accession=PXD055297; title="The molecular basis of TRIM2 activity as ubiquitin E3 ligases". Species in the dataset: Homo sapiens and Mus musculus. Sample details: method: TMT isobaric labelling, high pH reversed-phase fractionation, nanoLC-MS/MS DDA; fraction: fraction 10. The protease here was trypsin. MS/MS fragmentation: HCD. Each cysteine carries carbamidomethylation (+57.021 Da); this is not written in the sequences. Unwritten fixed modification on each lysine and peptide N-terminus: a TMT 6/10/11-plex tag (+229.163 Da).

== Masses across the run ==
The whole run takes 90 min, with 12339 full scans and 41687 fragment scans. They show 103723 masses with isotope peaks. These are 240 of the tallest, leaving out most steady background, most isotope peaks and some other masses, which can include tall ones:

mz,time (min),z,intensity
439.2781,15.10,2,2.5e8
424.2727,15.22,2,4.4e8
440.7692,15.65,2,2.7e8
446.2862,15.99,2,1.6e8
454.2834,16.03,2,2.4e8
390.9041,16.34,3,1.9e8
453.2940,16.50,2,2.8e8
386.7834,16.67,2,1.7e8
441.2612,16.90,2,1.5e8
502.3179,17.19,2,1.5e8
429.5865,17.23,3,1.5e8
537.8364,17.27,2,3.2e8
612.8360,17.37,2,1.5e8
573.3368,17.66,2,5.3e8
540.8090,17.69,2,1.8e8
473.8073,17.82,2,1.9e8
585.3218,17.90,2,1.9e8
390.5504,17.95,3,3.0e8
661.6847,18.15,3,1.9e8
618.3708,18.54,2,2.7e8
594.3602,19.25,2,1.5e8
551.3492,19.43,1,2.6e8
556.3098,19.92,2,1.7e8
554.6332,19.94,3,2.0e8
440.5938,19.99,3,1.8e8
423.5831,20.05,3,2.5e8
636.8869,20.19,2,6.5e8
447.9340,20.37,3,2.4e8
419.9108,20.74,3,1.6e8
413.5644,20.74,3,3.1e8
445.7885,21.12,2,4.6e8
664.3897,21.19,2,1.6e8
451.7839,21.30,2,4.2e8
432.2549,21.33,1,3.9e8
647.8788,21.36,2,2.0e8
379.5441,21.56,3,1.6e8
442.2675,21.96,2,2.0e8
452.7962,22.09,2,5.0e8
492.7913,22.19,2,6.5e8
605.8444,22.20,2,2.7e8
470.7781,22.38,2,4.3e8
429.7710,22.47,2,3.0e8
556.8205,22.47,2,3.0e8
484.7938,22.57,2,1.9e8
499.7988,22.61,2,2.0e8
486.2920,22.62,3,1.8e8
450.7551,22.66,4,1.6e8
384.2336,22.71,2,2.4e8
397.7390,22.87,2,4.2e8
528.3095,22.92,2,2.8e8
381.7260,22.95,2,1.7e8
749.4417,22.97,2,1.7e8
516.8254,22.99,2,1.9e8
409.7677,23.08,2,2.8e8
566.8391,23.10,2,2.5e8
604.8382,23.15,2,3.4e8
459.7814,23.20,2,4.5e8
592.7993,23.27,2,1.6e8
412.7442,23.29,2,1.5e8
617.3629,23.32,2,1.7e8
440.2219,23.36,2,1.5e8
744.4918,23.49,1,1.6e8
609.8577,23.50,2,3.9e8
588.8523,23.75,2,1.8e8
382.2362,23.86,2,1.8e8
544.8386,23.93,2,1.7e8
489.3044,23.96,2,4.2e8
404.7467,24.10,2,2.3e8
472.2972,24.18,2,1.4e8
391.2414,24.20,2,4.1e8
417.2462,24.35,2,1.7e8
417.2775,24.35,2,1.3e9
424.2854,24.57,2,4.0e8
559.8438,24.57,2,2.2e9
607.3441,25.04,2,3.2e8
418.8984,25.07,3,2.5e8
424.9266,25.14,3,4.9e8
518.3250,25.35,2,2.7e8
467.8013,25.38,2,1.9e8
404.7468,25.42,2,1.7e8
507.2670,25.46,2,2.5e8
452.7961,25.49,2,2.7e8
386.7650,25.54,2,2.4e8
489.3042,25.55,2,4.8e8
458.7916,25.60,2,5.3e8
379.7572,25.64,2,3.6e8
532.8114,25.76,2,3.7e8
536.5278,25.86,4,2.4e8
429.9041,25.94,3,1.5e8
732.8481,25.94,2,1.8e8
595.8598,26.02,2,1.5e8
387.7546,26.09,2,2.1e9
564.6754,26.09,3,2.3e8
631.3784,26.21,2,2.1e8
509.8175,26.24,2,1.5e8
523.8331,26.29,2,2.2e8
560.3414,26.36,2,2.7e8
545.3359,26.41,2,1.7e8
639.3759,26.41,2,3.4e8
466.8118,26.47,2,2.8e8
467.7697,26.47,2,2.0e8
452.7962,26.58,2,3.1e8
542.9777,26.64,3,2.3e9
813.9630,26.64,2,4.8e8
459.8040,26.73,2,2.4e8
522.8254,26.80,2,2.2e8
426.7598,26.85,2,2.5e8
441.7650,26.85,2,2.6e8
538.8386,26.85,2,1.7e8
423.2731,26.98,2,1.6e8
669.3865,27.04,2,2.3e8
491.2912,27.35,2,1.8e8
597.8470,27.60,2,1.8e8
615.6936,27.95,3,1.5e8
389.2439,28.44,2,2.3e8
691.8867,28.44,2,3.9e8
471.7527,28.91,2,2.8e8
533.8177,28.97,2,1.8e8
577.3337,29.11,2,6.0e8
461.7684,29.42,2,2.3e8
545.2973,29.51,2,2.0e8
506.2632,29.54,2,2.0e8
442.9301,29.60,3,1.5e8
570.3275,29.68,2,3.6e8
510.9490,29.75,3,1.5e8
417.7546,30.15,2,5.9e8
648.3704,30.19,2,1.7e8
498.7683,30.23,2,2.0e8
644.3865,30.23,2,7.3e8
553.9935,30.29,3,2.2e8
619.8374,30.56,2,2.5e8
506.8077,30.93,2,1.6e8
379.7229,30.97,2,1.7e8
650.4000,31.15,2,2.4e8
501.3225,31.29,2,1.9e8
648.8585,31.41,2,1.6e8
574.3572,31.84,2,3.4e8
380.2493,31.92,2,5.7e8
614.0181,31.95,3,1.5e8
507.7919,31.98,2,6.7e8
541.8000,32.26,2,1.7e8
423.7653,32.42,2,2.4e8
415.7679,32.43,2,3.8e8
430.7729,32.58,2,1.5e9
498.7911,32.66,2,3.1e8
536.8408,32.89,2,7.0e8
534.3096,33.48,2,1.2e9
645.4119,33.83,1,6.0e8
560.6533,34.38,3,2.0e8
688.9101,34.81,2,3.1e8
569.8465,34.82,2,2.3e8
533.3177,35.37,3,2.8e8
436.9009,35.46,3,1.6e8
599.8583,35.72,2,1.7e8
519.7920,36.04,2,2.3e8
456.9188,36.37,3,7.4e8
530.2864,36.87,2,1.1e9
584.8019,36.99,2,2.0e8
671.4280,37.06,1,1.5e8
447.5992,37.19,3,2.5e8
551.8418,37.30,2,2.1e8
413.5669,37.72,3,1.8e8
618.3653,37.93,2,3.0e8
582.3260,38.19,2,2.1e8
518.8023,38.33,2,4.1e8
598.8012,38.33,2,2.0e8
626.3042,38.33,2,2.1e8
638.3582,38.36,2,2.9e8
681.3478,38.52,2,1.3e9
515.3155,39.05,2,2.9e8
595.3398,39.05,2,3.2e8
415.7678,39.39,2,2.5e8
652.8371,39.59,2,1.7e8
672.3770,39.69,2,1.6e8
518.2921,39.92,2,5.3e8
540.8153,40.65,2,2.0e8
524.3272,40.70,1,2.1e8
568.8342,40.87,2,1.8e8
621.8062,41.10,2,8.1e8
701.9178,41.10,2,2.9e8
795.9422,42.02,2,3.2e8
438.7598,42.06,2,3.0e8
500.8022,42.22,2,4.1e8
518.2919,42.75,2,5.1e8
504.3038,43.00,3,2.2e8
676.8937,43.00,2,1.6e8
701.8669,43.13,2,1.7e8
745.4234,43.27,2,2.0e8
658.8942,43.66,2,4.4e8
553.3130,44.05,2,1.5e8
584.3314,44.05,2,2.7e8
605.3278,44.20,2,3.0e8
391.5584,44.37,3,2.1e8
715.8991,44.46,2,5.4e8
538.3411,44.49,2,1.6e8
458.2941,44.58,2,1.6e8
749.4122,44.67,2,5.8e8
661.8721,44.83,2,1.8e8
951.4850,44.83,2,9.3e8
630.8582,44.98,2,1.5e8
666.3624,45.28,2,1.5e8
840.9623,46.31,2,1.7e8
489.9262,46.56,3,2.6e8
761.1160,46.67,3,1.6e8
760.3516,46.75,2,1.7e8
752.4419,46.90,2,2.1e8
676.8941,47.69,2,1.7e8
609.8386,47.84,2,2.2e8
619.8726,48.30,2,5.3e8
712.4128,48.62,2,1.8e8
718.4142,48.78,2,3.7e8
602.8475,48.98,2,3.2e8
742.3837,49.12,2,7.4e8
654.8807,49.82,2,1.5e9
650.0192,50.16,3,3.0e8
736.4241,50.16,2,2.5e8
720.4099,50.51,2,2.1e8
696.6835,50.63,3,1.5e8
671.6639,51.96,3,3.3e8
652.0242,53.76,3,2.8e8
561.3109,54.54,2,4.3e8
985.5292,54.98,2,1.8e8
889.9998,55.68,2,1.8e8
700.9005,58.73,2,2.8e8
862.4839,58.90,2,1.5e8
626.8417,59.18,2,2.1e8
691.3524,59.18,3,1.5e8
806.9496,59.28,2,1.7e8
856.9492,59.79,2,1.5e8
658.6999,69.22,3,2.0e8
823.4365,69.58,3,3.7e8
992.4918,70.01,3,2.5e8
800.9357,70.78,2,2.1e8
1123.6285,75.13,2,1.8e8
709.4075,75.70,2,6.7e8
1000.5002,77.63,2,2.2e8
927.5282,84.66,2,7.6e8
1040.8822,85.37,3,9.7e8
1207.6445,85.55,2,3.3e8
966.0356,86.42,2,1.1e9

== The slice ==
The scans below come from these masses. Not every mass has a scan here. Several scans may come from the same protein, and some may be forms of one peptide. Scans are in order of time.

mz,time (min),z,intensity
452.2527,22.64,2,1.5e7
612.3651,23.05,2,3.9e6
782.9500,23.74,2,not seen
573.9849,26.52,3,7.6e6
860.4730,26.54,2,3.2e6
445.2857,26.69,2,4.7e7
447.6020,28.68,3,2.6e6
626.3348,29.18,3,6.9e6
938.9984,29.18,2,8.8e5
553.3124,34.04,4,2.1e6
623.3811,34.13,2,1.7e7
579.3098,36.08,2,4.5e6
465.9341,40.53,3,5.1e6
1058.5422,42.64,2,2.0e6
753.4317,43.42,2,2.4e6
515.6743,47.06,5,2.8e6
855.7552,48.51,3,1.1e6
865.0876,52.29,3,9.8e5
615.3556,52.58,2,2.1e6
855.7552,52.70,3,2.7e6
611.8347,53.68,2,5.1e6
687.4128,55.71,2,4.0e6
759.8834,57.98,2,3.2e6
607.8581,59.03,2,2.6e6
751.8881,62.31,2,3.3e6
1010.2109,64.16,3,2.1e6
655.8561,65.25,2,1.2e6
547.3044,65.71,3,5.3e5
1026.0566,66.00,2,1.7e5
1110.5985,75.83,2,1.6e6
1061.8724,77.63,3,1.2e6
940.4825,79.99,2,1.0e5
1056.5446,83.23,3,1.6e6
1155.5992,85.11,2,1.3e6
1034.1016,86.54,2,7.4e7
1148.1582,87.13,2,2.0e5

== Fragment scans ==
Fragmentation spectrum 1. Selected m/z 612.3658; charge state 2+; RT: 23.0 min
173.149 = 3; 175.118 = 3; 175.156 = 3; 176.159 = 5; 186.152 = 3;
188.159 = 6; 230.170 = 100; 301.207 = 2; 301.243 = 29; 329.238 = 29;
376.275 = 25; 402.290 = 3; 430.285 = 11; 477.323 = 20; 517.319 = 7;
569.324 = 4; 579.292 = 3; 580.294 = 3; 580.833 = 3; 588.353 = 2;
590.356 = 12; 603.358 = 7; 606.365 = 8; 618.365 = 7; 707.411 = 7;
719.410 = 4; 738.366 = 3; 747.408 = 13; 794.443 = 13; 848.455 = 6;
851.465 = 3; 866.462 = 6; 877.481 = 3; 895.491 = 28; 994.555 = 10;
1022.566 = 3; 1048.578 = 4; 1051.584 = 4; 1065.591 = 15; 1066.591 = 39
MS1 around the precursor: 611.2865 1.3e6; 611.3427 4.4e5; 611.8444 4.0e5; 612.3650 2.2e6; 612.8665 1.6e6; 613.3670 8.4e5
Candidate: VTSTETK
Estimated confidence: 0.99
Fragment ions:
y1 +K 376.28
y2 +T 477.32
y3 +E 606.37
y4 +T 707.41
y5 +S 794.44
y6 +T 895.49
b1 +V 329.24
b2 +T 430.29
b3 +S 517.32
b4 +T 618.37
b5 +E 747.41
b6 +T 848.46
y3-18 588.35
y6-18 877.48
a1 301.24
a2 402.29
a5 719.41
prec-18^2 603.36
cleaved tag 230.17

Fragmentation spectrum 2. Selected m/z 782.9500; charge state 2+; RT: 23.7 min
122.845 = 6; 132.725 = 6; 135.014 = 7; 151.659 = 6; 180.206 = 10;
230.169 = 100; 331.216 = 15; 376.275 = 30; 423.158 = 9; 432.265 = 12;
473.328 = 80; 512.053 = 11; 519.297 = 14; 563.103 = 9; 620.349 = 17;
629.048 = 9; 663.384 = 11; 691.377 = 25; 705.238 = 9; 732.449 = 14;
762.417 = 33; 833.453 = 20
Candidate: TTSTAAASATPK
Estimated confidence: 0.99
Fragment ions:
y1 +K 376.28
y2 +P 473.33
y5 +SAT 732.45
b1 +T 331.22
b2 +T 432.27
b3 +S 519.30
b4 +T 620.35
b5 +A 691.38
b6 +A 762.42
b7 +A 833.45
a5 663.38
cleaved tag 230.17

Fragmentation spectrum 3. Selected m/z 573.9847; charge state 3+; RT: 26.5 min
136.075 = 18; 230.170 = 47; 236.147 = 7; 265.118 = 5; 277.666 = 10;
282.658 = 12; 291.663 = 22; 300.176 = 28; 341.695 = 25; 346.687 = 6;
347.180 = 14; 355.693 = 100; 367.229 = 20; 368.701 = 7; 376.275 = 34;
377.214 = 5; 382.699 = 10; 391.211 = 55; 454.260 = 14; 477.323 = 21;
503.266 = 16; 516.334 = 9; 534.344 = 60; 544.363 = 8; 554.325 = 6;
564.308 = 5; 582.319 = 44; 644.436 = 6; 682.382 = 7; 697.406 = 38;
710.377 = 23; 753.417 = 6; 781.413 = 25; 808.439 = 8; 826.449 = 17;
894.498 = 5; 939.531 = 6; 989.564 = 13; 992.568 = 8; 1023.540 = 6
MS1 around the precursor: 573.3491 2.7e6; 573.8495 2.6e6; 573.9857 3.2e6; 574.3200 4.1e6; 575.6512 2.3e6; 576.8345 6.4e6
Candidate: HSQQALEYGTK
Estimated confidence: 0.99
Fragment ions:
y1 +K 376.28
y2 +T 477.32
y3 +G 534.34
y4 +Y 697.41
y5 +E 826.45
y6 +L 939.53
b1 +H 367.23
b2 +S 454.26
b3 +Q 582.32
b3^2 291.66
b4 +Q 710.38
b4^2 355.69
b5 +A 781.41
b5^2 391.21
b6 +L 894.50
b7 +E 1023.54
y3-18 516.33
y5-18 808.44
y7-18 992.57
b3-18 564.31
b3-18^2 282.66
b4-18^2 346.69
b4-17^2 347.18
b5-17^2 382.70
b7-18^2 503.27
a3 554.33
a4 682.38
a5 753.42
Y immonium 136.08
cleaved tag 230.17

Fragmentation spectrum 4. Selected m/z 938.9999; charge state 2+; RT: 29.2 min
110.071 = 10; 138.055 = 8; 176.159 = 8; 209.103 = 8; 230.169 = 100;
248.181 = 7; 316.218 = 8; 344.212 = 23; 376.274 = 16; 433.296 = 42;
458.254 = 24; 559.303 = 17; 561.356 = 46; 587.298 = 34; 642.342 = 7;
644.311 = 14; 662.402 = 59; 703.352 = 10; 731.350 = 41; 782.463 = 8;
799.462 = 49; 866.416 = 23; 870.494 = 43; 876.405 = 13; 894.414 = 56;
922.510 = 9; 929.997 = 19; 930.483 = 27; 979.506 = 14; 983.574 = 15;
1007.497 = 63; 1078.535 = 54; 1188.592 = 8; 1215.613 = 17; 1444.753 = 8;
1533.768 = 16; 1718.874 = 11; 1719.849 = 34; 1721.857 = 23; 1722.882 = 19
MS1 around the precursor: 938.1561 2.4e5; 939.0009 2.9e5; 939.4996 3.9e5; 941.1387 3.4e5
Candidate: NNEGSYLAHTQGK
Estimated confidence: 0.99
Fragment ions:
y1 +K 376.27
y2 +G 433.30
y3 +Q 561.36
y4 +T 662.40
y5 +H 799.46
y6 +A 870.49
y7 +L 983.57
b1 +N 344.21
b2 +N 458.25
b3 +E 587.30
b5 +GS 731.35
b6 +Y 894.41
b7 +L 1007.50
b8 +A 1078.54
b6-18 876.41
a1 316.22
a3 559.30
a5 703.35
a6 866.42
a7 979.51
prec-18^2 930.00
prec-17^2 930.48
int. AH 209.10
H immonium 110.07
cleaved tag 230.17

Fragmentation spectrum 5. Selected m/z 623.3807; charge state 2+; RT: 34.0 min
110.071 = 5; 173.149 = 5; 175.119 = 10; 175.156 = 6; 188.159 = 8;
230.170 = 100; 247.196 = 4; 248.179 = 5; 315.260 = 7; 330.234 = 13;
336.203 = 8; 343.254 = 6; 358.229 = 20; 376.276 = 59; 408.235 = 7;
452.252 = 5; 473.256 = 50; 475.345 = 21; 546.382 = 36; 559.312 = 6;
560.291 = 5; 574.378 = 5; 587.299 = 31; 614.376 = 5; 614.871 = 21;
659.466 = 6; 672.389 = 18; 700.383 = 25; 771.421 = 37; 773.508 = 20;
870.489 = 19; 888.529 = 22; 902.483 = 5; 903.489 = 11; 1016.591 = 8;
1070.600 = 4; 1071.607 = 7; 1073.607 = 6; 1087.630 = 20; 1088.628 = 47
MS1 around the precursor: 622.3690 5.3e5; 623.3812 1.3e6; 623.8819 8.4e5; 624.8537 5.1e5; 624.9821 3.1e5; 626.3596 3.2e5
Candidate: QDNIAVK
Estimated confidence: 0.99
Fragment ions:
y1 +K 376.28
y2 +V 475.35
y3 +A 546.38
y4 +I 659.47
y4^2 330.23
y5 +N 773.51
y6 +D 888.53
b1 +Q 358.23
b2 +D 473.26
b3 +N 587.30
b4 +I 700.38
b5 +A 771.42
b6 +V 870.49
a4 672.39
prec-18^2 614.38
prec-17^2 614.87
cleaved tag 230.17

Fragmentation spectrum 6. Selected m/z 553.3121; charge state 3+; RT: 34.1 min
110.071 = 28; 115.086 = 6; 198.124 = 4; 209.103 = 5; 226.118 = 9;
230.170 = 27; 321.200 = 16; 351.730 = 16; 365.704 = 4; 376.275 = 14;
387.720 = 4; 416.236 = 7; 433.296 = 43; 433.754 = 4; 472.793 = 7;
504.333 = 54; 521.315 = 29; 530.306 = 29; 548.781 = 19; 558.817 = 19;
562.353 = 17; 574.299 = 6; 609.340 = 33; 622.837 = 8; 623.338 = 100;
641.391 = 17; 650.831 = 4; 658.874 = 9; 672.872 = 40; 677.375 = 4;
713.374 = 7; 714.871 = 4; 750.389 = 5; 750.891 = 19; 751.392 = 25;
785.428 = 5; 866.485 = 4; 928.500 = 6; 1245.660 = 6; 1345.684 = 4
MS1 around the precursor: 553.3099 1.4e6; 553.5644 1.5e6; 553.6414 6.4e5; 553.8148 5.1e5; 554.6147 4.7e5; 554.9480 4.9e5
Candidate: GASERPGPDWK
Estimated confidence: 0.85
Competing matches: other (prob. 0.15)
Fragment ions:
y1 +K 376.28
y2 +W 562.35
y3 +D 677.38
y4^2 +P 387.72
y5^2 +G 416.24
y6 +P 928.50
b4 574.30
b5^2 +R 365.70
b9^2 548.78
b5-17 713.37
cleaved tag 230.17

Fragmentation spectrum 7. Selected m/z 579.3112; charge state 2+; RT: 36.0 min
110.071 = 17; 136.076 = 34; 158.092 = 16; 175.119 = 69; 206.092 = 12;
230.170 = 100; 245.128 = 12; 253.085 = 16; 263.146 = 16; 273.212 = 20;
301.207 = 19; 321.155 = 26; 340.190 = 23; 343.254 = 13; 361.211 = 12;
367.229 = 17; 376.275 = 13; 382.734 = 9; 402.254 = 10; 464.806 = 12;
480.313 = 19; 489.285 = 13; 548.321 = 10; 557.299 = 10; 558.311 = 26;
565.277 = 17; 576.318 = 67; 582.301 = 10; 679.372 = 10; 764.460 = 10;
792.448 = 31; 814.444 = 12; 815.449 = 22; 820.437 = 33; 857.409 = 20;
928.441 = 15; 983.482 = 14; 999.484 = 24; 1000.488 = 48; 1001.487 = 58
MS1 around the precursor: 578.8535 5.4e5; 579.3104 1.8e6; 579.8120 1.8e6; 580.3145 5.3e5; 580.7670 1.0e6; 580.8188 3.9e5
Candidate: ATSSPFYR
Estimated confidence: 0.99
Fragment ions:
y1 +R 175.12
y4 +PFY 582.30
y7 +TSS 857.41
b1 +A 301.21
b2 +T 402.25
b3 +S 489.29
b4 +S 576.32
b6 +PF 820.44
y1-17 158.09
y2-17 321.16
y4-17 565.28
b4-18 558.31
a1 273.21
a4 548.32
a6 792.45
int. PF 245.13
Y immonium 136.08
cleaved tag 230.17

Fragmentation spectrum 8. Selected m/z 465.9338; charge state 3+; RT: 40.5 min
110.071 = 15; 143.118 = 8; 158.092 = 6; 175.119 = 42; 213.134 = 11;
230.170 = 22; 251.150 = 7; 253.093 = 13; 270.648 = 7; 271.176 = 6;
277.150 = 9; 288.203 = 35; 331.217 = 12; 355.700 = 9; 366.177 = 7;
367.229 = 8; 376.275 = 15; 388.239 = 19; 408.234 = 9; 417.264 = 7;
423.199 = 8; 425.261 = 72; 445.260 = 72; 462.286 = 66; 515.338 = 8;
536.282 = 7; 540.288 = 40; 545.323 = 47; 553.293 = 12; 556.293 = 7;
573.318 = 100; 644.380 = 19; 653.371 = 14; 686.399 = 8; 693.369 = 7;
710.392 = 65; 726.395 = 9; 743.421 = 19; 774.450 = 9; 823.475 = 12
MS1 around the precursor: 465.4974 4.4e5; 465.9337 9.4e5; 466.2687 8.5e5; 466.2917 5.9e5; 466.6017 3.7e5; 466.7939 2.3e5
Candidate: TGGQLGLDHLR
Estimated confidence: 0.99
Fragment ions:
y1 +R 175.12
y2 +L 288.20
y3 +H 425.26
y3^2 213.13
y4 +D 540.29
y4^2 270.65
y5 +L 653.37
y6 +G 710.39
y6^2 355.70
y7 +L 823.48
b1 +T 331.22
b2 +G 388.24
b3 +G 445.26
b4 +Q 573.32
b5 +L 686.40
b6 +G 743.42
y1-17 158.09
y2-17 271.18
y3-17 408.23
y6-17 693.37
b4-17 556.29
b6-17 726.40
a3 417.26
a4 545.32
int. HL 251.15
int. DH 253.09
int. LDH 366.18
int. GLDH 423.20
H immonium 110.07
cleaved tag 230.17

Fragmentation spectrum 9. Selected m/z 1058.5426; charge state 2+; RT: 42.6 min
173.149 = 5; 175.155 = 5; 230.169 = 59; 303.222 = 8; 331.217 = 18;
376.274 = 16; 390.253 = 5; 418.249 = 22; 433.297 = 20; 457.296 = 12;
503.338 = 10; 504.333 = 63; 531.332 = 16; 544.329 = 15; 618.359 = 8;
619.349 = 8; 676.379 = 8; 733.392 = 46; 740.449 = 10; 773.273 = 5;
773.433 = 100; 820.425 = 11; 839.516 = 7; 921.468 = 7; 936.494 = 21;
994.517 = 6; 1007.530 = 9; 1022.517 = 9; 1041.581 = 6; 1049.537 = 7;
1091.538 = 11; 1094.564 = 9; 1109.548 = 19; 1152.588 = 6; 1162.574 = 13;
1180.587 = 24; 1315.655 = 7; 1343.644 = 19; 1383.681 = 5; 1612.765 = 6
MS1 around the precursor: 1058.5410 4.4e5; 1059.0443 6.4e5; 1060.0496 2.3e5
Candidate: TSLSDSTTSAYPGDAGK
Estimated confidence: 0.99
Fragment ions:
y1 +K 376.27
y2 +G 433.30
y3 +A 504.33
y5 +GD 676.38
y6 +P 773.43
y7 +Y 936.49
y8 +A 1007.53
y9 +S 1094.56
y12 +STT 1383.68
b1 +T 331.22
b2 +S 418.25
b3 +L 531.33
b4 +S 618.36
b5 +D 733.39
b6 +S 820.43
b7 +T 921.47
b8 +T 1022.52
b9 +S 1109.55
b10 +A 1180.59
b11 +Y 1343.64
b9-18 1091.54
b10-18 1162.57
a1 303.22
a2 390.25
a3 503.34
a8 994.52
a10 1152.59
a11 1315.66
prec-18^2 1049.54
cleaved tag 230.17

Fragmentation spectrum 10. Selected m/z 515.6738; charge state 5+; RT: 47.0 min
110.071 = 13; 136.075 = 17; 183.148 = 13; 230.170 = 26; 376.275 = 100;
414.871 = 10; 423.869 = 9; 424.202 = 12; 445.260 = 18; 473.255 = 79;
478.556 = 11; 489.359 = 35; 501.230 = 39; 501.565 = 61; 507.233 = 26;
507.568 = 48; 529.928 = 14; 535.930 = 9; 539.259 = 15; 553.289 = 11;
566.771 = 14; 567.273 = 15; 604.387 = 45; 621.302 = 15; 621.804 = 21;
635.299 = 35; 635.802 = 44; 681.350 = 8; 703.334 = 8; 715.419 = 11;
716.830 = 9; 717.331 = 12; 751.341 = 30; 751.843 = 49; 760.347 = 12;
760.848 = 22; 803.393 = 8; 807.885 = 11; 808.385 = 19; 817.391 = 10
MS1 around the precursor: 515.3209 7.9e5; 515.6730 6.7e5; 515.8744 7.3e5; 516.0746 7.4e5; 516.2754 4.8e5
Candidate: HGEQHEGQHYSIPLQDLK
Estimated confidence: 0.99
Fragment ions:
y1 +K 376.28
y2 +L 489.36
y3 +D 604.39
b3 +HGE 553.29
b4 +Q 681.35
b8^2 566.77
b9^2 +H 635.30
b9^3 423.87
b10^2 +Y 716.83
b11^2 +S 760.35
b11^3 507.23
y4-17 715.42
b11-18^2 751.34
b12-18^2 807.89
H immonium 110.07
Y immonium 136.08
cleaved tag 230.17
b9^3 iso1 424.20
b8^2 iso1 567.27
b9^2 iso1 635.80
b10^2 iso1 717.33
b11-18^2 iso1 751.84
b11^2 iso1 760.85
b12-18^2 iso1 808.39

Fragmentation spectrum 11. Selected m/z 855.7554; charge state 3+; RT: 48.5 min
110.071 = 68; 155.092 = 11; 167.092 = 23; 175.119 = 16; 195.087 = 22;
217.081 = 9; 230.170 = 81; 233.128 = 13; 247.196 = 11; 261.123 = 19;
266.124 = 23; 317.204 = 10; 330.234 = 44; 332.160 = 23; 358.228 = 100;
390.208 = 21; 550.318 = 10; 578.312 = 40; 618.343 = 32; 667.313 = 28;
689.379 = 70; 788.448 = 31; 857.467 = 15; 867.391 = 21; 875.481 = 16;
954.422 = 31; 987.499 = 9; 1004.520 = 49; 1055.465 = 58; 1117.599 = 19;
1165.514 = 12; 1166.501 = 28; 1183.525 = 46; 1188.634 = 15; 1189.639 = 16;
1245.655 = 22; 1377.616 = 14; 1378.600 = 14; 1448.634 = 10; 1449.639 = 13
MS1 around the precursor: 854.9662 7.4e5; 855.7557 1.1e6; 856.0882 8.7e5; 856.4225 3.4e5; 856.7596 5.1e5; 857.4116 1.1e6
Candidate: QPYAVSELAGHQTSAESW(kyn)GTGR
Estimated confidence: 0.85
Competing matches: other (prob. 0.15)
Fragment ions:
y1 +R 175.12
y4 +GTG 390.21
y6 +SW(kyn) 667.31
y8 +AE 867.39
y9 +S 954.42
y10 +T 1055.47
y11 +Q 1183.53
y13 +GH 1377.62
y14 +A 1448.63
b1 +Q 358.23
b3 +PY 618.34
b4 +A 689.38
b5 +V 788.45
b6 +S 875.48
b7 +E 1004.52
b8 +L 1117.60
b9 +A 1188.63
b10 +G 1245.66
y11-18 1165.51
y11-17 1166.50
b6-18 857.47
b7-17 987.50
a1 330.23
int. GH-28 167.09
int. GH 195.09
int. SE 217.08
int. PY-28 233.13
int. PY 261.12
int. HQ 266.12
int. PYA 332.16
H immonium 110.07
cleaved tag 230.17
b9 iso1 1189.64
y14 iso1 1449.64

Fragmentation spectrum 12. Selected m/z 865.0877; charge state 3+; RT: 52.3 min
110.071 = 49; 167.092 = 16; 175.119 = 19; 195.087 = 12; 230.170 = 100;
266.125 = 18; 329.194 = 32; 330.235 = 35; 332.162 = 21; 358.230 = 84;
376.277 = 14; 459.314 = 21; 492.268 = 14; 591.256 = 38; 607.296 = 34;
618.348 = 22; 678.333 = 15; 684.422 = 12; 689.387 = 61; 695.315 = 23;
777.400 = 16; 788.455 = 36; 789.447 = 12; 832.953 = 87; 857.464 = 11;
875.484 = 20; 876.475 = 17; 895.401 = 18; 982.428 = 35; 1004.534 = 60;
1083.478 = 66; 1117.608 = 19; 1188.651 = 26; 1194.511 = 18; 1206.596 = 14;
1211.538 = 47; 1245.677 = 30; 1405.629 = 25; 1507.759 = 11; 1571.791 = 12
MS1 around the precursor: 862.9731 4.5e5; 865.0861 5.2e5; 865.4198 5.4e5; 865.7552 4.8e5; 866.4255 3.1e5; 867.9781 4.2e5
Against scan 11, the neutral mass is about 28.00 Da heavier. Shared peaks include scan 11's b4, b5, b6, b7, b8, b9, b10 and y1. Shifted by that mass: that scan's y6 to 695.32, y8 to 895.40, y9 to 982.43, y10 to 1083.48, y11 to 1211.54.
Candidate: QPYAVSELAGHQTSAESW(diox)GTGR
Estimated confidence: 0.85
Competing matches: other (prob. 0.15)
Fragment ions:
y1 +R 175.12
y6 695.32
y8 +AE 895.40
y9 +S 982.43
y10 +T 1083.48
y11 +Q 1211.54
y13 +GH 1405.63
b1 +Q 358.23
b3 +PY 618.35
b4 +A 689.39
b5 +V 788.46
b6 +S 875.48
b7 +E 1004.53
b8 +L 1117.61
b9 +A 1188.65
b10 +G 1245.68
y5-17 591.26
y11-17 1194.51
a1 330.24
int. GH-28 167.09
int. GH 195.09
int. HQ 266.13
int. PYA 332.16
H immonium 110.07
cleaved tag 230.17

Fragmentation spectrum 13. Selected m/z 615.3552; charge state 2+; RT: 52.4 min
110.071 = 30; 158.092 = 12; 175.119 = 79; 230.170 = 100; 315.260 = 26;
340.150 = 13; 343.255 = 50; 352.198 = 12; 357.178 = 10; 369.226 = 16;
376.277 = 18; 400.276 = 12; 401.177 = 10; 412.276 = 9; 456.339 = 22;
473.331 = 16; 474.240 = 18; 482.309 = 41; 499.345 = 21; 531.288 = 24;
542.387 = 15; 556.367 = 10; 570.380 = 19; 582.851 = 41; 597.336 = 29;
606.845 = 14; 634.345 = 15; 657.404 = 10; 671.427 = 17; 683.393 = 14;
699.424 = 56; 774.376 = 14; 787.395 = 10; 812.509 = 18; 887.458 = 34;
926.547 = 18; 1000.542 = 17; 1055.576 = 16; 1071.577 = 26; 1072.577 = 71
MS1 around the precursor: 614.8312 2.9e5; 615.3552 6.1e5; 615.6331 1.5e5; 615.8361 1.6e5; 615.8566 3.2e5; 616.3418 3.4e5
Candidate: LINELNER
Estimated confidence: 0.99
Fragment ions:
y1 +R 175.12
y4 +LNE 531.29
y6 +NE 774.38
y7 +I 887.46
b1 +L 343.26
b2 +I 456.34
b3 +N 570.38
b4 +E 699.42
b5 +L 812.51
b6 +N 926.55
y1-17 158.09
y3-17 401.18
a1 315.26
a3 542.39
a4 671.43
prec-17^2 606.85
int. INE 357.18
cleaved tag 230.17

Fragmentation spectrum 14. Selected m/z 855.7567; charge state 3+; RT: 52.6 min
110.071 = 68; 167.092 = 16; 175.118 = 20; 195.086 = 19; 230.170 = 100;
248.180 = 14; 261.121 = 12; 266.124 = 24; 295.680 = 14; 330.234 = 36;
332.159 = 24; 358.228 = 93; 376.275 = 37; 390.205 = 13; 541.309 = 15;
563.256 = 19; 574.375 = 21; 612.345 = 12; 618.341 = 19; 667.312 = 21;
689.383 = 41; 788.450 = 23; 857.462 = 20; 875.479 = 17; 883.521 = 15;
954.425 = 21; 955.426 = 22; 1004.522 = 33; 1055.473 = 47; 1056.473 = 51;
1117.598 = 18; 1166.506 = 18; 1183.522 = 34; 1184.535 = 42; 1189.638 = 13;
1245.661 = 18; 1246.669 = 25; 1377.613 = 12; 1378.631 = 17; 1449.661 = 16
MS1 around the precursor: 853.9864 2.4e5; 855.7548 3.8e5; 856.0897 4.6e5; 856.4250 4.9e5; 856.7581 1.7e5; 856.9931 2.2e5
Same precursor as scan 11, but 4 min later. Shared peaks include that scan's b10, y1, y4, y6, y9, y10, y11 and y13.
Candidate: QPYAVSELAGHQTSAESW(kyn)GTGR
Estimated confidence: 0.90
Fragment ions:
y1 +R 175.12
y4 +GTG 390.21
y6 +SW(kyn) 667.31
y9 +SAE 954.43
y10 +T 1055.47
y11 +Q 1183.52
y13 +GH 1377.61
b1 +Q 358.23
b3 +PY 618.34
b4 +A 689.38
b5 +V 788.45
b6 +S 875.48
b7 +E 1004.52
b8 +L 1117.60
b10 +AG 1245.66
y5-17 563.26
y11-17 1166.51
b6-18 857.46
a1 330.23
int. GH-28 167.09
int. GH 195.09
int. PY 261.12
int. HQ 266.12
int. PYA 332.16
H immonium 110.07
cleaved tag 230.17
y9 iso1 955.43
y10 iso1 1056.47
y11 iso1 1184.54
b10 iso1 1246.67

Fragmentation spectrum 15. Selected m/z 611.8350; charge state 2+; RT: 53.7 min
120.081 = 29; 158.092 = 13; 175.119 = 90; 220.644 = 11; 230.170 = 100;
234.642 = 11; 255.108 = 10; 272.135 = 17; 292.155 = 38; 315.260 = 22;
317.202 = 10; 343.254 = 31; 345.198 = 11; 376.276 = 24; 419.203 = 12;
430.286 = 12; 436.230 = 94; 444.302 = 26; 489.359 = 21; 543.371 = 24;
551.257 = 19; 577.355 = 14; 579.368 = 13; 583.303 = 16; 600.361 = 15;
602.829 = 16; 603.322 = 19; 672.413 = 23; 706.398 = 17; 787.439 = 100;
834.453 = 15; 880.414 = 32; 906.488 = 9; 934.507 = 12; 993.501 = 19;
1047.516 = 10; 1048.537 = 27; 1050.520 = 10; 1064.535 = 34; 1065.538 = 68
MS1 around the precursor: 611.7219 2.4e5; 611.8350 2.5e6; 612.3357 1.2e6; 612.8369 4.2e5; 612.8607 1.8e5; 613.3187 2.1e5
Candidate: LTVEDFNR
Estimated confidence: 0.99
Fragment ions:
y1 +R 175.12
y3 +FN 436.23
y4 +D 551.26
y7 +TVE 880.41
b1 +L 343.25
b2 +T 444.30
b3 +V 543.37
b4 +E 672.41
b5 +D 787.44
b6 +F 934.51
y1-17 158.09
y2-17 272.14
y3-17 419.20
a1 315.26
prec-18^2 602.83
prec-17^2 603.32
F immonium 120.08
cleaved tag 230.17

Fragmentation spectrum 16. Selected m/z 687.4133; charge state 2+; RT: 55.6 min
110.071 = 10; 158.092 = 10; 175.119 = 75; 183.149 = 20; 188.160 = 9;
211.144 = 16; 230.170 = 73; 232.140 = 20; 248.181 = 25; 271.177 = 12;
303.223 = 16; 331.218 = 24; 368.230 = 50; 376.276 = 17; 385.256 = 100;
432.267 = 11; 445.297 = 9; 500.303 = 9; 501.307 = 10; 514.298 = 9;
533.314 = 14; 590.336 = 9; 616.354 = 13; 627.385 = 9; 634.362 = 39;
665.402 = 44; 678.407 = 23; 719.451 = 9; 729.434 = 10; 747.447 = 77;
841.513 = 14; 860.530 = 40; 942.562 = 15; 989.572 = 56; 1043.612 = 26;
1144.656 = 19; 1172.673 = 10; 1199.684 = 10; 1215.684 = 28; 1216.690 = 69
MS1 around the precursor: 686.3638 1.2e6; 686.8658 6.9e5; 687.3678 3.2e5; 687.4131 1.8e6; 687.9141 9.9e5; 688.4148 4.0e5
Candidate: TTTTLIEPIR
Estimated confidence: 0.99
Fragment ions:
y1 +R 175.12
y3 +PI 385.26
y4 +E 514.30
y5 +I 627.39
y7 +TL 841.51
y8 +T 942.56
y9 +T 1043.61
b1 +T 331.22
b2 +T 432.27
b3 +T 533.31
b4 +T 634.36
b5 +L 747.45
b6 +I 860.53
b7 +E 989.57
y1-17 158.09
y2-17 271.18
y3-17 368.23
b4-18 616.35
b5-18 729.43
a1 303.22
a5 719.45
prec-18^2 678.41
int. PI-28 183.15
int. PI 211.14
cleaved tag 230.17

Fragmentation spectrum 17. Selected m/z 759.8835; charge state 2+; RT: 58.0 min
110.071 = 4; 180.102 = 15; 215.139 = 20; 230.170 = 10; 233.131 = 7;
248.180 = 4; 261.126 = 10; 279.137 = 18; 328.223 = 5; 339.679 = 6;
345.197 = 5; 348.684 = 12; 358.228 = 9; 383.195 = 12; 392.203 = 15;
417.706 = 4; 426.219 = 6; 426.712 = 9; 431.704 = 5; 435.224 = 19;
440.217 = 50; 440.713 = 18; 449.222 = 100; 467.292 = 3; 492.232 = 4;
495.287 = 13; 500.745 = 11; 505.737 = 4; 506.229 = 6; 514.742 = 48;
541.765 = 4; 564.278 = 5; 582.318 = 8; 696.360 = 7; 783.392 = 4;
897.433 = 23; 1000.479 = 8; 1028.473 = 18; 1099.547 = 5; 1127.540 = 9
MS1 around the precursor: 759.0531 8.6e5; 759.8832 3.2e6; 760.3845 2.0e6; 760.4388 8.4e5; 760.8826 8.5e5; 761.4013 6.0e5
Candidate: QHSNSNMVIM(ox)L
Estimated confidence: 0.99
Fragment ions:
y2 +M(ox)L 279.14
b1 +Q 358.23
b2 +H 495.29
b3 +S 582.32
b4 +N 696.36
b5 +S 783.39
b5^2 392.20
b6 +N 897.43
b6^2 449.22
b7 +M 1028.47
b7^2 514.74
b8 +V 1127.54
b8^2 564.28
y2-64 215.14
y2-18 261.13
y3-64 328.22
b5-18^2 383.20
b6-18^2 440.22
b6-17^2 440.71
b7-18^2 505.74
b7-17^2 506.23
a2 467.29
a7 1000.48
a8 1099.55
H immonium 110.07
cleaved tag 230.17

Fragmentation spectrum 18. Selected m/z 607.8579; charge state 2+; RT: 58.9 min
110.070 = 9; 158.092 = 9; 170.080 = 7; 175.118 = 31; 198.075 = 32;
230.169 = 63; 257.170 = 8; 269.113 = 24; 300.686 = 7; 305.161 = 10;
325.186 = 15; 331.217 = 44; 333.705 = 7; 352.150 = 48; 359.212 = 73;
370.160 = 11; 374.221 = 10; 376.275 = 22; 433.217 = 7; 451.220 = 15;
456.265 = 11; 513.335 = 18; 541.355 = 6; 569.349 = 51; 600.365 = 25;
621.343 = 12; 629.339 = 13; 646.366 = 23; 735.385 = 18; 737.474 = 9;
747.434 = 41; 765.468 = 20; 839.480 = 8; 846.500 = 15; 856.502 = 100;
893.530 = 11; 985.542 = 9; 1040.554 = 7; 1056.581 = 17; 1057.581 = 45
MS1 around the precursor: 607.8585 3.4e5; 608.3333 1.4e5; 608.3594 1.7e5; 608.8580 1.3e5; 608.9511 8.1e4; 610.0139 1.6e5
Candidate: EPLPVQFR
Estimated confidence: 0.90
Fragment ions:
y1 +R 175.12
y5 646.37
y7 +PL 856.50
b1 +E 359.21
b2 +P 456.27
b3 +L 569.35
b5 +PV 765.47
b6 +Q 893.53
y1-17 158.09
y2-17 305.16
y3-17 433.22
y5-17 629.34
y7-17 839.48
a1 331.22
a3 541.36
a5 737.47
int. PVQ 325.19
cleaved tag 230.17

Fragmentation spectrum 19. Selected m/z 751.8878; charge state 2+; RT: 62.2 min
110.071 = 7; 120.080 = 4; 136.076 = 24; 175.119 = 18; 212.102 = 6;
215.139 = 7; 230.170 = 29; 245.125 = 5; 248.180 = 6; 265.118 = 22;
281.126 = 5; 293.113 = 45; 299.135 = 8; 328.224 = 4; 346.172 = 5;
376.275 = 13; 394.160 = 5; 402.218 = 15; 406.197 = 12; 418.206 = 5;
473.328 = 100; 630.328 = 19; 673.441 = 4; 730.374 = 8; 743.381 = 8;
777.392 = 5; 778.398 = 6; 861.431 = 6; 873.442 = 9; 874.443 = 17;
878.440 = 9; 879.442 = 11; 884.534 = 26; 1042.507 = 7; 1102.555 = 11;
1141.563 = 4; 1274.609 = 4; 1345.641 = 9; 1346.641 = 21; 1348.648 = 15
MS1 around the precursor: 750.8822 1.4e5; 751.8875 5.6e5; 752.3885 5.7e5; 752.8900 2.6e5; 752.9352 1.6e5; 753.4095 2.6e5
Candidate: GDLDFTYVTSR
Estimated confidence: 0.99
Fragment ions:
y1 +R 175.12
y7 873.44
b2 +GD 402.22
b4 +LD 630.33
b5 +F 777.39
b6 +T 878.44
y2-17 245.13
y3-17 346.17
prec-17^2 743.38
F immonium 120.08
Y immonium 136.08
cleaved tag 230.17

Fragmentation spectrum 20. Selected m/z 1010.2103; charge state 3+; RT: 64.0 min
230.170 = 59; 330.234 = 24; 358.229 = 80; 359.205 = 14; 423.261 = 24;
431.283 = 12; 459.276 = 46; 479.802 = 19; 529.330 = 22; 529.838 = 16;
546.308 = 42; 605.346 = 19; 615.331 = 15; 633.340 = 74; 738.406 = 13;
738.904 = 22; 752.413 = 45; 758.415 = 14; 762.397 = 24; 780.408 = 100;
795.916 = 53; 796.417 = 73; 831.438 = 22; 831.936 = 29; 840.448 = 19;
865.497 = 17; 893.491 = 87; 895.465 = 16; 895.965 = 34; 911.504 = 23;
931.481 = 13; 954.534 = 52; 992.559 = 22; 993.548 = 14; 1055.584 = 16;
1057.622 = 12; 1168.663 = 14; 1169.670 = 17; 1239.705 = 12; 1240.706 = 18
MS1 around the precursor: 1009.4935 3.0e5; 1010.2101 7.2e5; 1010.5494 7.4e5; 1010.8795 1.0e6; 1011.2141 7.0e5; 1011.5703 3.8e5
Candidate: KEELVSSEDDAQALTPVTQGLPSR
Estimated confidence: 0.99
Fragment ions:
y3 +PSR 359.21
y7 758.42
y9 +PV 954.53
y10 +T 1055.58
y11 +L 1168.66
y12 +A 1239.71
b3^2 +KEE 423.26
b4^2 +L 479.80
b9^2 738.41
b10^2 +D 795.92
b11^2 +A 831.44
b12^2 +Q 895.47
cleaved tag 230.17
b9^2 iso1 738.90
b10^2 iso1 796.42
b11^2 iso1 831.94
b12^2 iso1 895.97
y11 iso1 1169.67
y12 iso1 1240.71

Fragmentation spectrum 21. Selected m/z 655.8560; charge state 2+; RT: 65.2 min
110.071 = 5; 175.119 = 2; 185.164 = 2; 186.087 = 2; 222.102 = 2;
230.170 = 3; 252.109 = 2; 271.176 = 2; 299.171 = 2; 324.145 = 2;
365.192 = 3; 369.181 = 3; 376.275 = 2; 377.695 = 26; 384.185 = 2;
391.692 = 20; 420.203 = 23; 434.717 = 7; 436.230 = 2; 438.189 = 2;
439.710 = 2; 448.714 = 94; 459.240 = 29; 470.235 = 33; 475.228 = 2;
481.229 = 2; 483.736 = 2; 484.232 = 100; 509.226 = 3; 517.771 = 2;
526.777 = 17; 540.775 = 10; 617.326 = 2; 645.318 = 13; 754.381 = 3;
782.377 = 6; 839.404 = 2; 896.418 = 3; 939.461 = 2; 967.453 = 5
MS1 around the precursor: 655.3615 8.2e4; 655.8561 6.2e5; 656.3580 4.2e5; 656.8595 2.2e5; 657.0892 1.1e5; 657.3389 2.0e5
Candidate: NDWHGGAIVL
Estimated confidence: 0.99
Fragment ions:
b2 +ND 459.24
b3 +W 645.32
b4 +H 782.38
b5 +G 839.40
b5^2 420.20
b6 +G 896.42
b6^2 448.71
b7 +A 967.45
b7^2 484.23
b8^2 +I 540.78
b6-18^2 439.71
b7-18^2 475.23
a3 617.33
a4 754.38
a7 939.46
int. GGA 186.09
int. HGG 252.11
int. GGAI 299.17
int. WH 324.15
int. WHGG 438.19
H immonium 110.07
cleaved tag 230.17

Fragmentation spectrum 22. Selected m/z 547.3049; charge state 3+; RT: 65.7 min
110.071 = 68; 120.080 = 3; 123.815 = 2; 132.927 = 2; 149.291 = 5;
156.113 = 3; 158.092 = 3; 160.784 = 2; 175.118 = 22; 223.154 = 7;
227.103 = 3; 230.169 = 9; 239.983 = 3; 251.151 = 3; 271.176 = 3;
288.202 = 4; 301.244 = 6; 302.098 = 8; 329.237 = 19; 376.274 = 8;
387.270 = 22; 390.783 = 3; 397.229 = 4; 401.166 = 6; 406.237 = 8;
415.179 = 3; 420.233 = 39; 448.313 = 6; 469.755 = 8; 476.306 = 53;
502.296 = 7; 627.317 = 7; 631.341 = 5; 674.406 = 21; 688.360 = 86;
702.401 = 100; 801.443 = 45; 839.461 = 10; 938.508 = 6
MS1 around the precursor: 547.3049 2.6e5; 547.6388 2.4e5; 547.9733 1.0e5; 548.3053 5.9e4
Candidate: VFPEHIGEDVLR
Estimated confidence: 0.99
Fragment ions:
y1 +R 175.12
y2 +L 288.20
y3 +V 387.27
y4 +D 502.30
y5 +E 631.34
y6 +G 688.36
y7 +I 801.44
y8 +H 938.51
y8^2 469.76
b1 +V 329.24
b2 +F 476.31
b4 +PE 702.40
b5 +H 839.46
b5^2 420.23
b9^2 627.32
y1-17 158.09
y2-17 271.18
a1 301.24
a2 448.31
a4 674.41
int. HI-28 223.15
int. PE 227.10
int. HI 251.15
int. GED 302.10
int. GEDV 401.17
int. IGED 415.18
H immonium 110.07
F immonium 120.08
cleaved tag 230.17

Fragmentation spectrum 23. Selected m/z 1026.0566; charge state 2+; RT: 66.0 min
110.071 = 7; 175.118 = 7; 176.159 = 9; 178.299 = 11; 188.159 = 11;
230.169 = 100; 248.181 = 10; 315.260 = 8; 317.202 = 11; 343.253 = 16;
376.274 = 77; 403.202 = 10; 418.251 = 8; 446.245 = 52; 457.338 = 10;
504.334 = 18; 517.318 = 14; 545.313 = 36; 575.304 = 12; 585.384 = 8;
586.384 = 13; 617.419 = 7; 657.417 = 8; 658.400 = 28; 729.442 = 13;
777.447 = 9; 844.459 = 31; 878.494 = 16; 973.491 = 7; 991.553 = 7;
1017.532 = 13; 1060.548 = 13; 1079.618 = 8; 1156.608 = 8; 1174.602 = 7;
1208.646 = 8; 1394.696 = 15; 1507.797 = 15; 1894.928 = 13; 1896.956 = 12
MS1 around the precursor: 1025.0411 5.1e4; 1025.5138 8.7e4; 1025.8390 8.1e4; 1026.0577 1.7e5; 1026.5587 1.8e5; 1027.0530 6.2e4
Candidate: SEVLADESITCLQK
Estimated confidence: 0.99
Fragment ions:
y1 +K 376.27
y2 +Q 504.33
y3 +L 617.42
y4 +C 777.45
y5 +T 878.49
b1 +S 317.20
b2 +E 446.25
b3 +V 545.31
b4 +L 658.40
b5 +A 729.44
b6 +D 844.46
b7 +E 973.49
b8 +S 1060.55
a2 418.25
a3 517.32
prec-17^2 1017.53
cleaved tag 230.17

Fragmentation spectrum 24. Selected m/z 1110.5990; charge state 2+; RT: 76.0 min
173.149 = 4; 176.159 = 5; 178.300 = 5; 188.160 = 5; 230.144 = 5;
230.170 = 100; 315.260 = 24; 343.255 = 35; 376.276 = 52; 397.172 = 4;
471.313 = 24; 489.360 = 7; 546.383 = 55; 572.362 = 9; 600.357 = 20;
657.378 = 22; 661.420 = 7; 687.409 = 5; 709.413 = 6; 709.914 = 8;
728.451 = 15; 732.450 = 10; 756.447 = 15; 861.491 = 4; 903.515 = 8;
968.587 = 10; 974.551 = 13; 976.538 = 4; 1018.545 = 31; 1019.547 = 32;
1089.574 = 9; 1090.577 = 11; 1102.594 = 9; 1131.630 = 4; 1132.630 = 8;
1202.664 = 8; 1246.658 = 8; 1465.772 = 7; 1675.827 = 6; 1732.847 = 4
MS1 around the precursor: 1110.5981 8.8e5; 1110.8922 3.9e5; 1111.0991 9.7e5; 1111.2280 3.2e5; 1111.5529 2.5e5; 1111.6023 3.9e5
Candidate: IQEGVFDINNEAN(deam)GIK
Estimated confidence: 0.95
Fragment ions:
y1 +K 376.28
y2 +I 489.36
y3 +G 546.38
y5 +AN(deam) 732.45
y6 +E 861.49
y8 +NN 1089.57
y9 +I 1202.66
b1 +I 343.26
b2 +Q 471.31
b3 +E 600.36
b4 +G 657.38
b5 +V 756.45
b6 +F 903.52
b7 +D 1018.55
b8 +I 1131.63
a1 315.26
a3 572.36
a5 728.45
cleaved tag 230.17
b7 iso1 1019.55
y8 iso1 1090.58

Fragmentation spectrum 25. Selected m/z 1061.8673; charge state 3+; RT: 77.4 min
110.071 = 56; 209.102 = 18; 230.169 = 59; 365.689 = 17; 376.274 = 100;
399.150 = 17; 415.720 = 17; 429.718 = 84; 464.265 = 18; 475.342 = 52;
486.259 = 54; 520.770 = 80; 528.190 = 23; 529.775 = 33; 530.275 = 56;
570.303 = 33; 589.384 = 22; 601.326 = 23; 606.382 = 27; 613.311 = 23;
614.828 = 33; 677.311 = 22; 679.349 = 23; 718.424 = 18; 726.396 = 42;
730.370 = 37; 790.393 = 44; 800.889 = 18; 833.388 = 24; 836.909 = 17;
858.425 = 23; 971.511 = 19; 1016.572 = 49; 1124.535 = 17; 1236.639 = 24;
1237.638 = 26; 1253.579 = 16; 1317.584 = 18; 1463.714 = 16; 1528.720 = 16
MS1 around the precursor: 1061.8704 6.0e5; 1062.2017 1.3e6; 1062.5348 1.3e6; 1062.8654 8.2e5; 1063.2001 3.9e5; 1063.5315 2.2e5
Candidate: DGQM(ox)LPGEDEPLHALVTANTMENVK
Estimated confidence: 0.90
Fragment ions:
y1 +K 376.27
y2 +V 475.34
y3 +N 589.38
y4 +E 718.42
y9 1236.64
b3 +DGQ 530.28
b4 +M(ox) 677.31
b5 +L 790.39
b10 1317.58
b4-64 613.31
b5-64 726.40
b9-64 1124.54
b10-64 1253.58
b12-64 1463.71
int. PGED 399.15
int. PGEDE 528.19
H immonium 110.07
cleaved tag 230.17
y9 iso1 1237.64

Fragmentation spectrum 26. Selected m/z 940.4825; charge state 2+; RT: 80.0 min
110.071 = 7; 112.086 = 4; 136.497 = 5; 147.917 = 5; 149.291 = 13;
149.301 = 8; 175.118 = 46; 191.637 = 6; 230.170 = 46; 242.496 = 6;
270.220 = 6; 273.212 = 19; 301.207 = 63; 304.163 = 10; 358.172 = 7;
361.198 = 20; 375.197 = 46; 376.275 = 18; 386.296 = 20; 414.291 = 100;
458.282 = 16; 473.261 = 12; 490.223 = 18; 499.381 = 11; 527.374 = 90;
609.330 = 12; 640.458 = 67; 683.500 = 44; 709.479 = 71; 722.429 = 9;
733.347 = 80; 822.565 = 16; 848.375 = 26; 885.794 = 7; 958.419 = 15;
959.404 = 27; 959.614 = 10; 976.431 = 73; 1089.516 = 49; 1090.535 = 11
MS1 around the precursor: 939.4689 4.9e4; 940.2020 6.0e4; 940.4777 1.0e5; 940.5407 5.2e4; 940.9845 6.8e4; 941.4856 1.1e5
Candidate: unknown

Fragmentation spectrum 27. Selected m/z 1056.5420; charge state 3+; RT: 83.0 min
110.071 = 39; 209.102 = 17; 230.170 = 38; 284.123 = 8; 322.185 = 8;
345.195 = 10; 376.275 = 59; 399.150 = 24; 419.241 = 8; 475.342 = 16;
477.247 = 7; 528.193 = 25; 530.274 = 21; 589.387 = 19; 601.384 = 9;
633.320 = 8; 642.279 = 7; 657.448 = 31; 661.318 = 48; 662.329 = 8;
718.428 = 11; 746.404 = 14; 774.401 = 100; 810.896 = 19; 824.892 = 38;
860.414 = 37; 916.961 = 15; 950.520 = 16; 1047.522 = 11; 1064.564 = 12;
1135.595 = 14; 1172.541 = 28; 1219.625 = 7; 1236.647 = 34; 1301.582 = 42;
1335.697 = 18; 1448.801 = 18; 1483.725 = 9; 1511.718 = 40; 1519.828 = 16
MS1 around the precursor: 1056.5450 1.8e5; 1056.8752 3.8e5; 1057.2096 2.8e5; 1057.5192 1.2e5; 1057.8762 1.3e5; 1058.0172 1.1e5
Compared with scan 25, the neutral mass is about 15.98 Da lighter. Recurring here: that scan's b3, y1, y2, y3, y4 and y9. Shifted by that mass: that scan's b5 to 774.40, b10 to 1301.58.
Candidate: DGQMLPGEDEPLHALVTANTMENVK
Estimated confidence: 0.99
Fragment ions:
y1 +K 376.28
y2 +V 475.34
y3 +N 589.39
y4 +E 718.43
y6 +TM 950.52
y7 +N 1064.56
y8 +A 1135.60
y9 +T 1236.65
y10 +V 1335.70
y11 +L 1448.80
y12 +A 1519.83
b1 +D 345.20
b3 +GQ 530.27
b4 +M 661.32
b5 +L 774.40
b9 1172.54
b10 +E 1301.58
b12 +PL 1511.72
b13^2 +H 824.89
b14^2 +A 860.41
b15^2 +L 916.96
y7-17 1047.52
y9-17 1219.63
a4 633.32
a5 746.40
a12 1483.73
int. HA 209.10
int. PGE 284.12
int. LHA 322.19
int. PGED 399.15
int. PLHA 419.24
int. EPLH 477.25
int. PGEDE 528.19
H immonium 110.07
cleaved tag 230.17

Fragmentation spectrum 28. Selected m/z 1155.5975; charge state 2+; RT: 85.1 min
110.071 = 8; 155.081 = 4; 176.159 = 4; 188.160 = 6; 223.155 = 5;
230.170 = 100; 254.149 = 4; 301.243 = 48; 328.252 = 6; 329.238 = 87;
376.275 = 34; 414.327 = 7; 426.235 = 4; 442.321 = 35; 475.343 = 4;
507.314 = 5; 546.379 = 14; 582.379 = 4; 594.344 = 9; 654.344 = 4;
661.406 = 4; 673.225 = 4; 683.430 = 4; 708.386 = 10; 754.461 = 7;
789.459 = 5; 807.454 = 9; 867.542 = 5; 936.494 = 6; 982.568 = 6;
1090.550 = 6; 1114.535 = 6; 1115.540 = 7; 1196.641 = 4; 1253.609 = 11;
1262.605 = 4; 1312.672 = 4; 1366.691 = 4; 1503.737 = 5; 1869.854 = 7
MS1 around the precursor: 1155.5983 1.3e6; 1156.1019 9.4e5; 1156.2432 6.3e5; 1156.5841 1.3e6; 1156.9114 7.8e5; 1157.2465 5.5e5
Candidate: VLPSEEDDFLEVNSMK
Estimated confidence: 0.99
Fragment ions:
y1 +K 376.28
y2 +M 507.31
y3 +S 594.34
y4 +N 708.39
y5 +V 807.45
y6 +E 936.49
y8 +FL 1196.64
b1 +V 329.24
b2 +L 442.32
b8 1114.54
b11 +FLE 1503.74
y5-18 789.46
a1 301.24
a2 414.33
int. PSEEDD 673.23
cleaved tag 230.17
b8 iso1 1115.54

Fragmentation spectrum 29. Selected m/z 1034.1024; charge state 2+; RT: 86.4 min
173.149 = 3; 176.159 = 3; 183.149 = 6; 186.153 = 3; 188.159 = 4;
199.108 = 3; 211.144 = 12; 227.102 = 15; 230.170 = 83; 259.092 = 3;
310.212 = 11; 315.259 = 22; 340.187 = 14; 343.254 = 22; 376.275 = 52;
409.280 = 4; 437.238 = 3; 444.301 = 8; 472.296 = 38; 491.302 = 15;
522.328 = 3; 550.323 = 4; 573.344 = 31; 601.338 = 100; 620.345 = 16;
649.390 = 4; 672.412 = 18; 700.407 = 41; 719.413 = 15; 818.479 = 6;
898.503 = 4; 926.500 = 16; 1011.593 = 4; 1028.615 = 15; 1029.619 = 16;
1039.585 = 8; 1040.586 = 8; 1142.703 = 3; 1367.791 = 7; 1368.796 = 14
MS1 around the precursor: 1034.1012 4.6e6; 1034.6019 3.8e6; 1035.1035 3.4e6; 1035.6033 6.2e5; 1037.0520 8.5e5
Candidate: IEEVPELPLVVEDK
Estimated confidence: 0.99
Fragment ions:
y1 +K 376.28
y2 +D 491.30
y3 +E 620.35
y4 +V 719.41
y5 +V 818.48
y7 +PL 1028.62
y10 +PEL 1367.79
b1 +I 343.25
b2 +E 472.30
b3 +E 601.34
b4 +V 700.41
b6 +PE 926.50
b7 +L 1039.59
y7-17 1011.59
a1 315.26
a2 444.30
a3 573.34
a4 672.41
a6 898.50
int. LP-28 183.15
int. PE-28 199.11
int. LP 211.14
int. PE 227.10
int. EE 259.09
int. PLV 310.21
int. PEL 340.19
int. PLVV 409.28
int. PELP 437.24
int. PELPL 550.32
int. PELPLV 649.39
cleaved tag 230.17
y7 iso1 1029.62
b7 iso1 1040.59

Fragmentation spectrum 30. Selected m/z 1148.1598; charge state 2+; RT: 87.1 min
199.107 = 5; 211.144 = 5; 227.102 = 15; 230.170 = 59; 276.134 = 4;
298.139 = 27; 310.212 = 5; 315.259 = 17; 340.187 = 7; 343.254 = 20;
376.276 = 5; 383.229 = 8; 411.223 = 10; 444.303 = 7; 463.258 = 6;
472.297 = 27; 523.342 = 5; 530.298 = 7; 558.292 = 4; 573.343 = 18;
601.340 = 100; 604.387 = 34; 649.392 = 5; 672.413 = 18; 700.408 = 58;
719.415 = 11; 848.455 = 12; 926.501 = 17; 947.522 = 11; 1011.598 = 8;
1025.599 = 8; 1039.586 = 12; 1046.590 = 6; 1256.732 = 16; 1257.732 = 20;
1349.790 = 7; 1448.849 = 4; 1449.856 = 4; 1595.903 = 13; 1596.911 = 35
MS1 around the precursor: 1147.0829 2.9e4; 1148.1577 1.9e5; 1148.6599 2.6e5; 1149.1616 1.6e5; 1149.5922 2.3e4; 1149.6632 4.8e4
Against scan 29, the neutral mass is about 228.11 Da heavier. Shared peaks include scan 29's b1, b2, b3, b4, b6 and b7. Shifted by that mass: that scan's y1 to 604.39 (y3 here), y2 to 719.42 (y4 here), y3 to 848.46 (y5 here), y4 to 947.52 (y6 here), y5 to 1046.59 (y7 here).
Candidate: IEEVPELPLVVEDKVE
Estimated confidence: 0.99
Fragment ions:
y3 +KVE 604.39
y4 +D 719.42
y5 +E 848.46
y6 +V 947.52
y7 +V 1046.59
y9 +PL 1256.73
y12 +PEL 1595.90
b1 +I 343.25
b2 +E 472.30
b3 +E 601.34
b4 +V 700.41
b6 +PE 926.50
b7 +L 1039.59
a1 315.26
a2 444.30
a3 573.34
a4 672.41
a7 1011.60
int. PE-28 199.11
int. LP 211.14
int. PE 227.10
int. PLV 310.21
int. PEL 340.19
int. PELPLV 649.39
cleaved tag 230.17
y9 iso1 1257.73

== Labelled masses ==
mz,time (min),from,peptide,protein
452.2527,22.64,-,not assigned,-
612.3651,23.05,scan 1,VTSTETK,Rnf40
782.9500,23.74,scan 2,TTSTAAASATPK,Gpsm2
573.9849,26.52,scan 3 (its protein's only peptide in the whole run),HSQQALEYGTK,Suclg1 (rests on one peptide)
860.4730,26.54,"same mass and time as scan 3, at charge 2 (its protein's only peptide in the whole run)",HSQQALEYGTK,Suclg1 (rests on one peptide)
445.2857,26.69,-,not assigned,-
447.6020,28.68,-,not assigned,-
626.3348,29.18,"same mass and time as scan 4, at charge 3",NNEGSYLAHTQGK,Sf3a2
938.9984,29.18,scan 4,NNEGSYLAHTQGK,Sf3a2
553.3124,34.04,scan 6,GASERPGPDWK,Mtcl2
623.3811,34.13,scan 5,QDNIAVK,Ap3d1
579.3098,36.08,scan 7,ATSSPFYR,Mrpl24
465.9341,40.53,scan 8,TGGQLGLDHLR,Rab3gap1
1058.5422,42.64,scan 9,TSLSDSTTSAYPGDAGK,Rab3gap1
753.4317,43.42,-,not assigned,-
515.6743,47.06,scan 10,HGEQHEGQHYSIPLQDLK,Dap3
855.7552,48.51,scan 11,QPYAVSELAGHQTSAESW(kyn)GTGR,Rpl4
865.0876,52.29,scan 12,QPYAVSELAGHQTSAESW(diox)GTGR,Rpl4
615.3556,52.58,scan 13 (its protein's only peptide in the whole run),LINELNER,Rbmx2 (rests on one peptide)
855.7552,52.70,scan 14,QPYAVSELAGHQTSAESW(kyn)GTGR,Rpl4
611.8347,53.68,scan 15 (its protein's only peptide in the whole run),LTVEDFNR,Taf6l (rests on one peptide)
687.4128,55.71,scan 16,TTTTLIEPIR,Rnf40
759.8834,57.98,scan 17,QHSNSNMVIM(ox)L,Rab2a
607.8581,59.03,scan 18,EPLPVQFR,Rnf40
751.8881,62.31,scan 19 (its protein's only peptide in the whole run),GDLDFTYVTSR,Dnajc6 (rests on one peptide)
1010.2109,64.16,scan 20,KEELVSSEDDAQALTPVTQGLPSR,Rnf40
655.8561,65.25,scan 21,NDWHGGAIVL,Dap3
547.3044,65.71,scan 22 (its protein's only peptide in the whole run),VFPEHIGEDVLR,Kifbp (rests on one peptide)
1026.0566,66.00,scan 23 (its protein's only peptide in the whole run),SEVLADESITCLQK,Prc1 (rests on one peptide)
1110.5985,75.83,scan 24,IQEGVFDINNEAN(deam)GIK,Rab2a
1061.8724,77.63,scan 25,DGQM(ox)LPGEDEPLHALVTANTMENVK,Sf1
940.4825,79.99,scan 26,not assigned,-
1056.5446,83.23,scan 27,DGQMLPGEDEPLHALVTANTMENVK,Sf1
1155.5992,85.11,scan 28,VLPSEEDDFLEVNSMK,Mtcl2
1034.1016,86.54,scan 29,IEEVPELPLVVEDK,Rpl4
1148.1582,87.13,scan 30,IEEVPELPLVVEDKVE,Rpl4

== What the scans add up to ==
- Scans 1, 16, 18 and 20: 4 peptides of E3 ubiquitin-protein ligase BRE1B (Rnf40, Q3U319). These scans cover residues 28-37, 148-155, 265-271 and 579-602 of its 1001 residues.
- Scans 6 and 28: 2 peptides of Microtubule cross-linking factor 2 (Mtcl2, E1U8D0). These scans cover residues 924-939 and 1033-1043 of its 1654 residues.
- Scans 8 and 9: 2 peptides of Rab3 GTPase-activating protein catalytic subunit (Rab3gap1, Q80UJ7). These scans cover residues 535-562 of its 981 residues.
- Scans 10 and 21: 2 peptides of Small ribosomal subunit protein mS29 (Dap3, Q9ER88). These scans cover residues 52-69 and 292-301 of its 391 residues.
- Scans 11, 12, 14, 29 and 30: 3 peptides of Large ribosomal subunit protein uL4 (Rpl4, Q9D8E6). These scans cover residues 50-71 and 144-159 of its 419 residues.
- Scans 17 and 24: 2 peptides of Ras-related protein Rab-2A (Rab2a, P53994). These scans cover residues 106-116 and 171-186 of its 212 residues.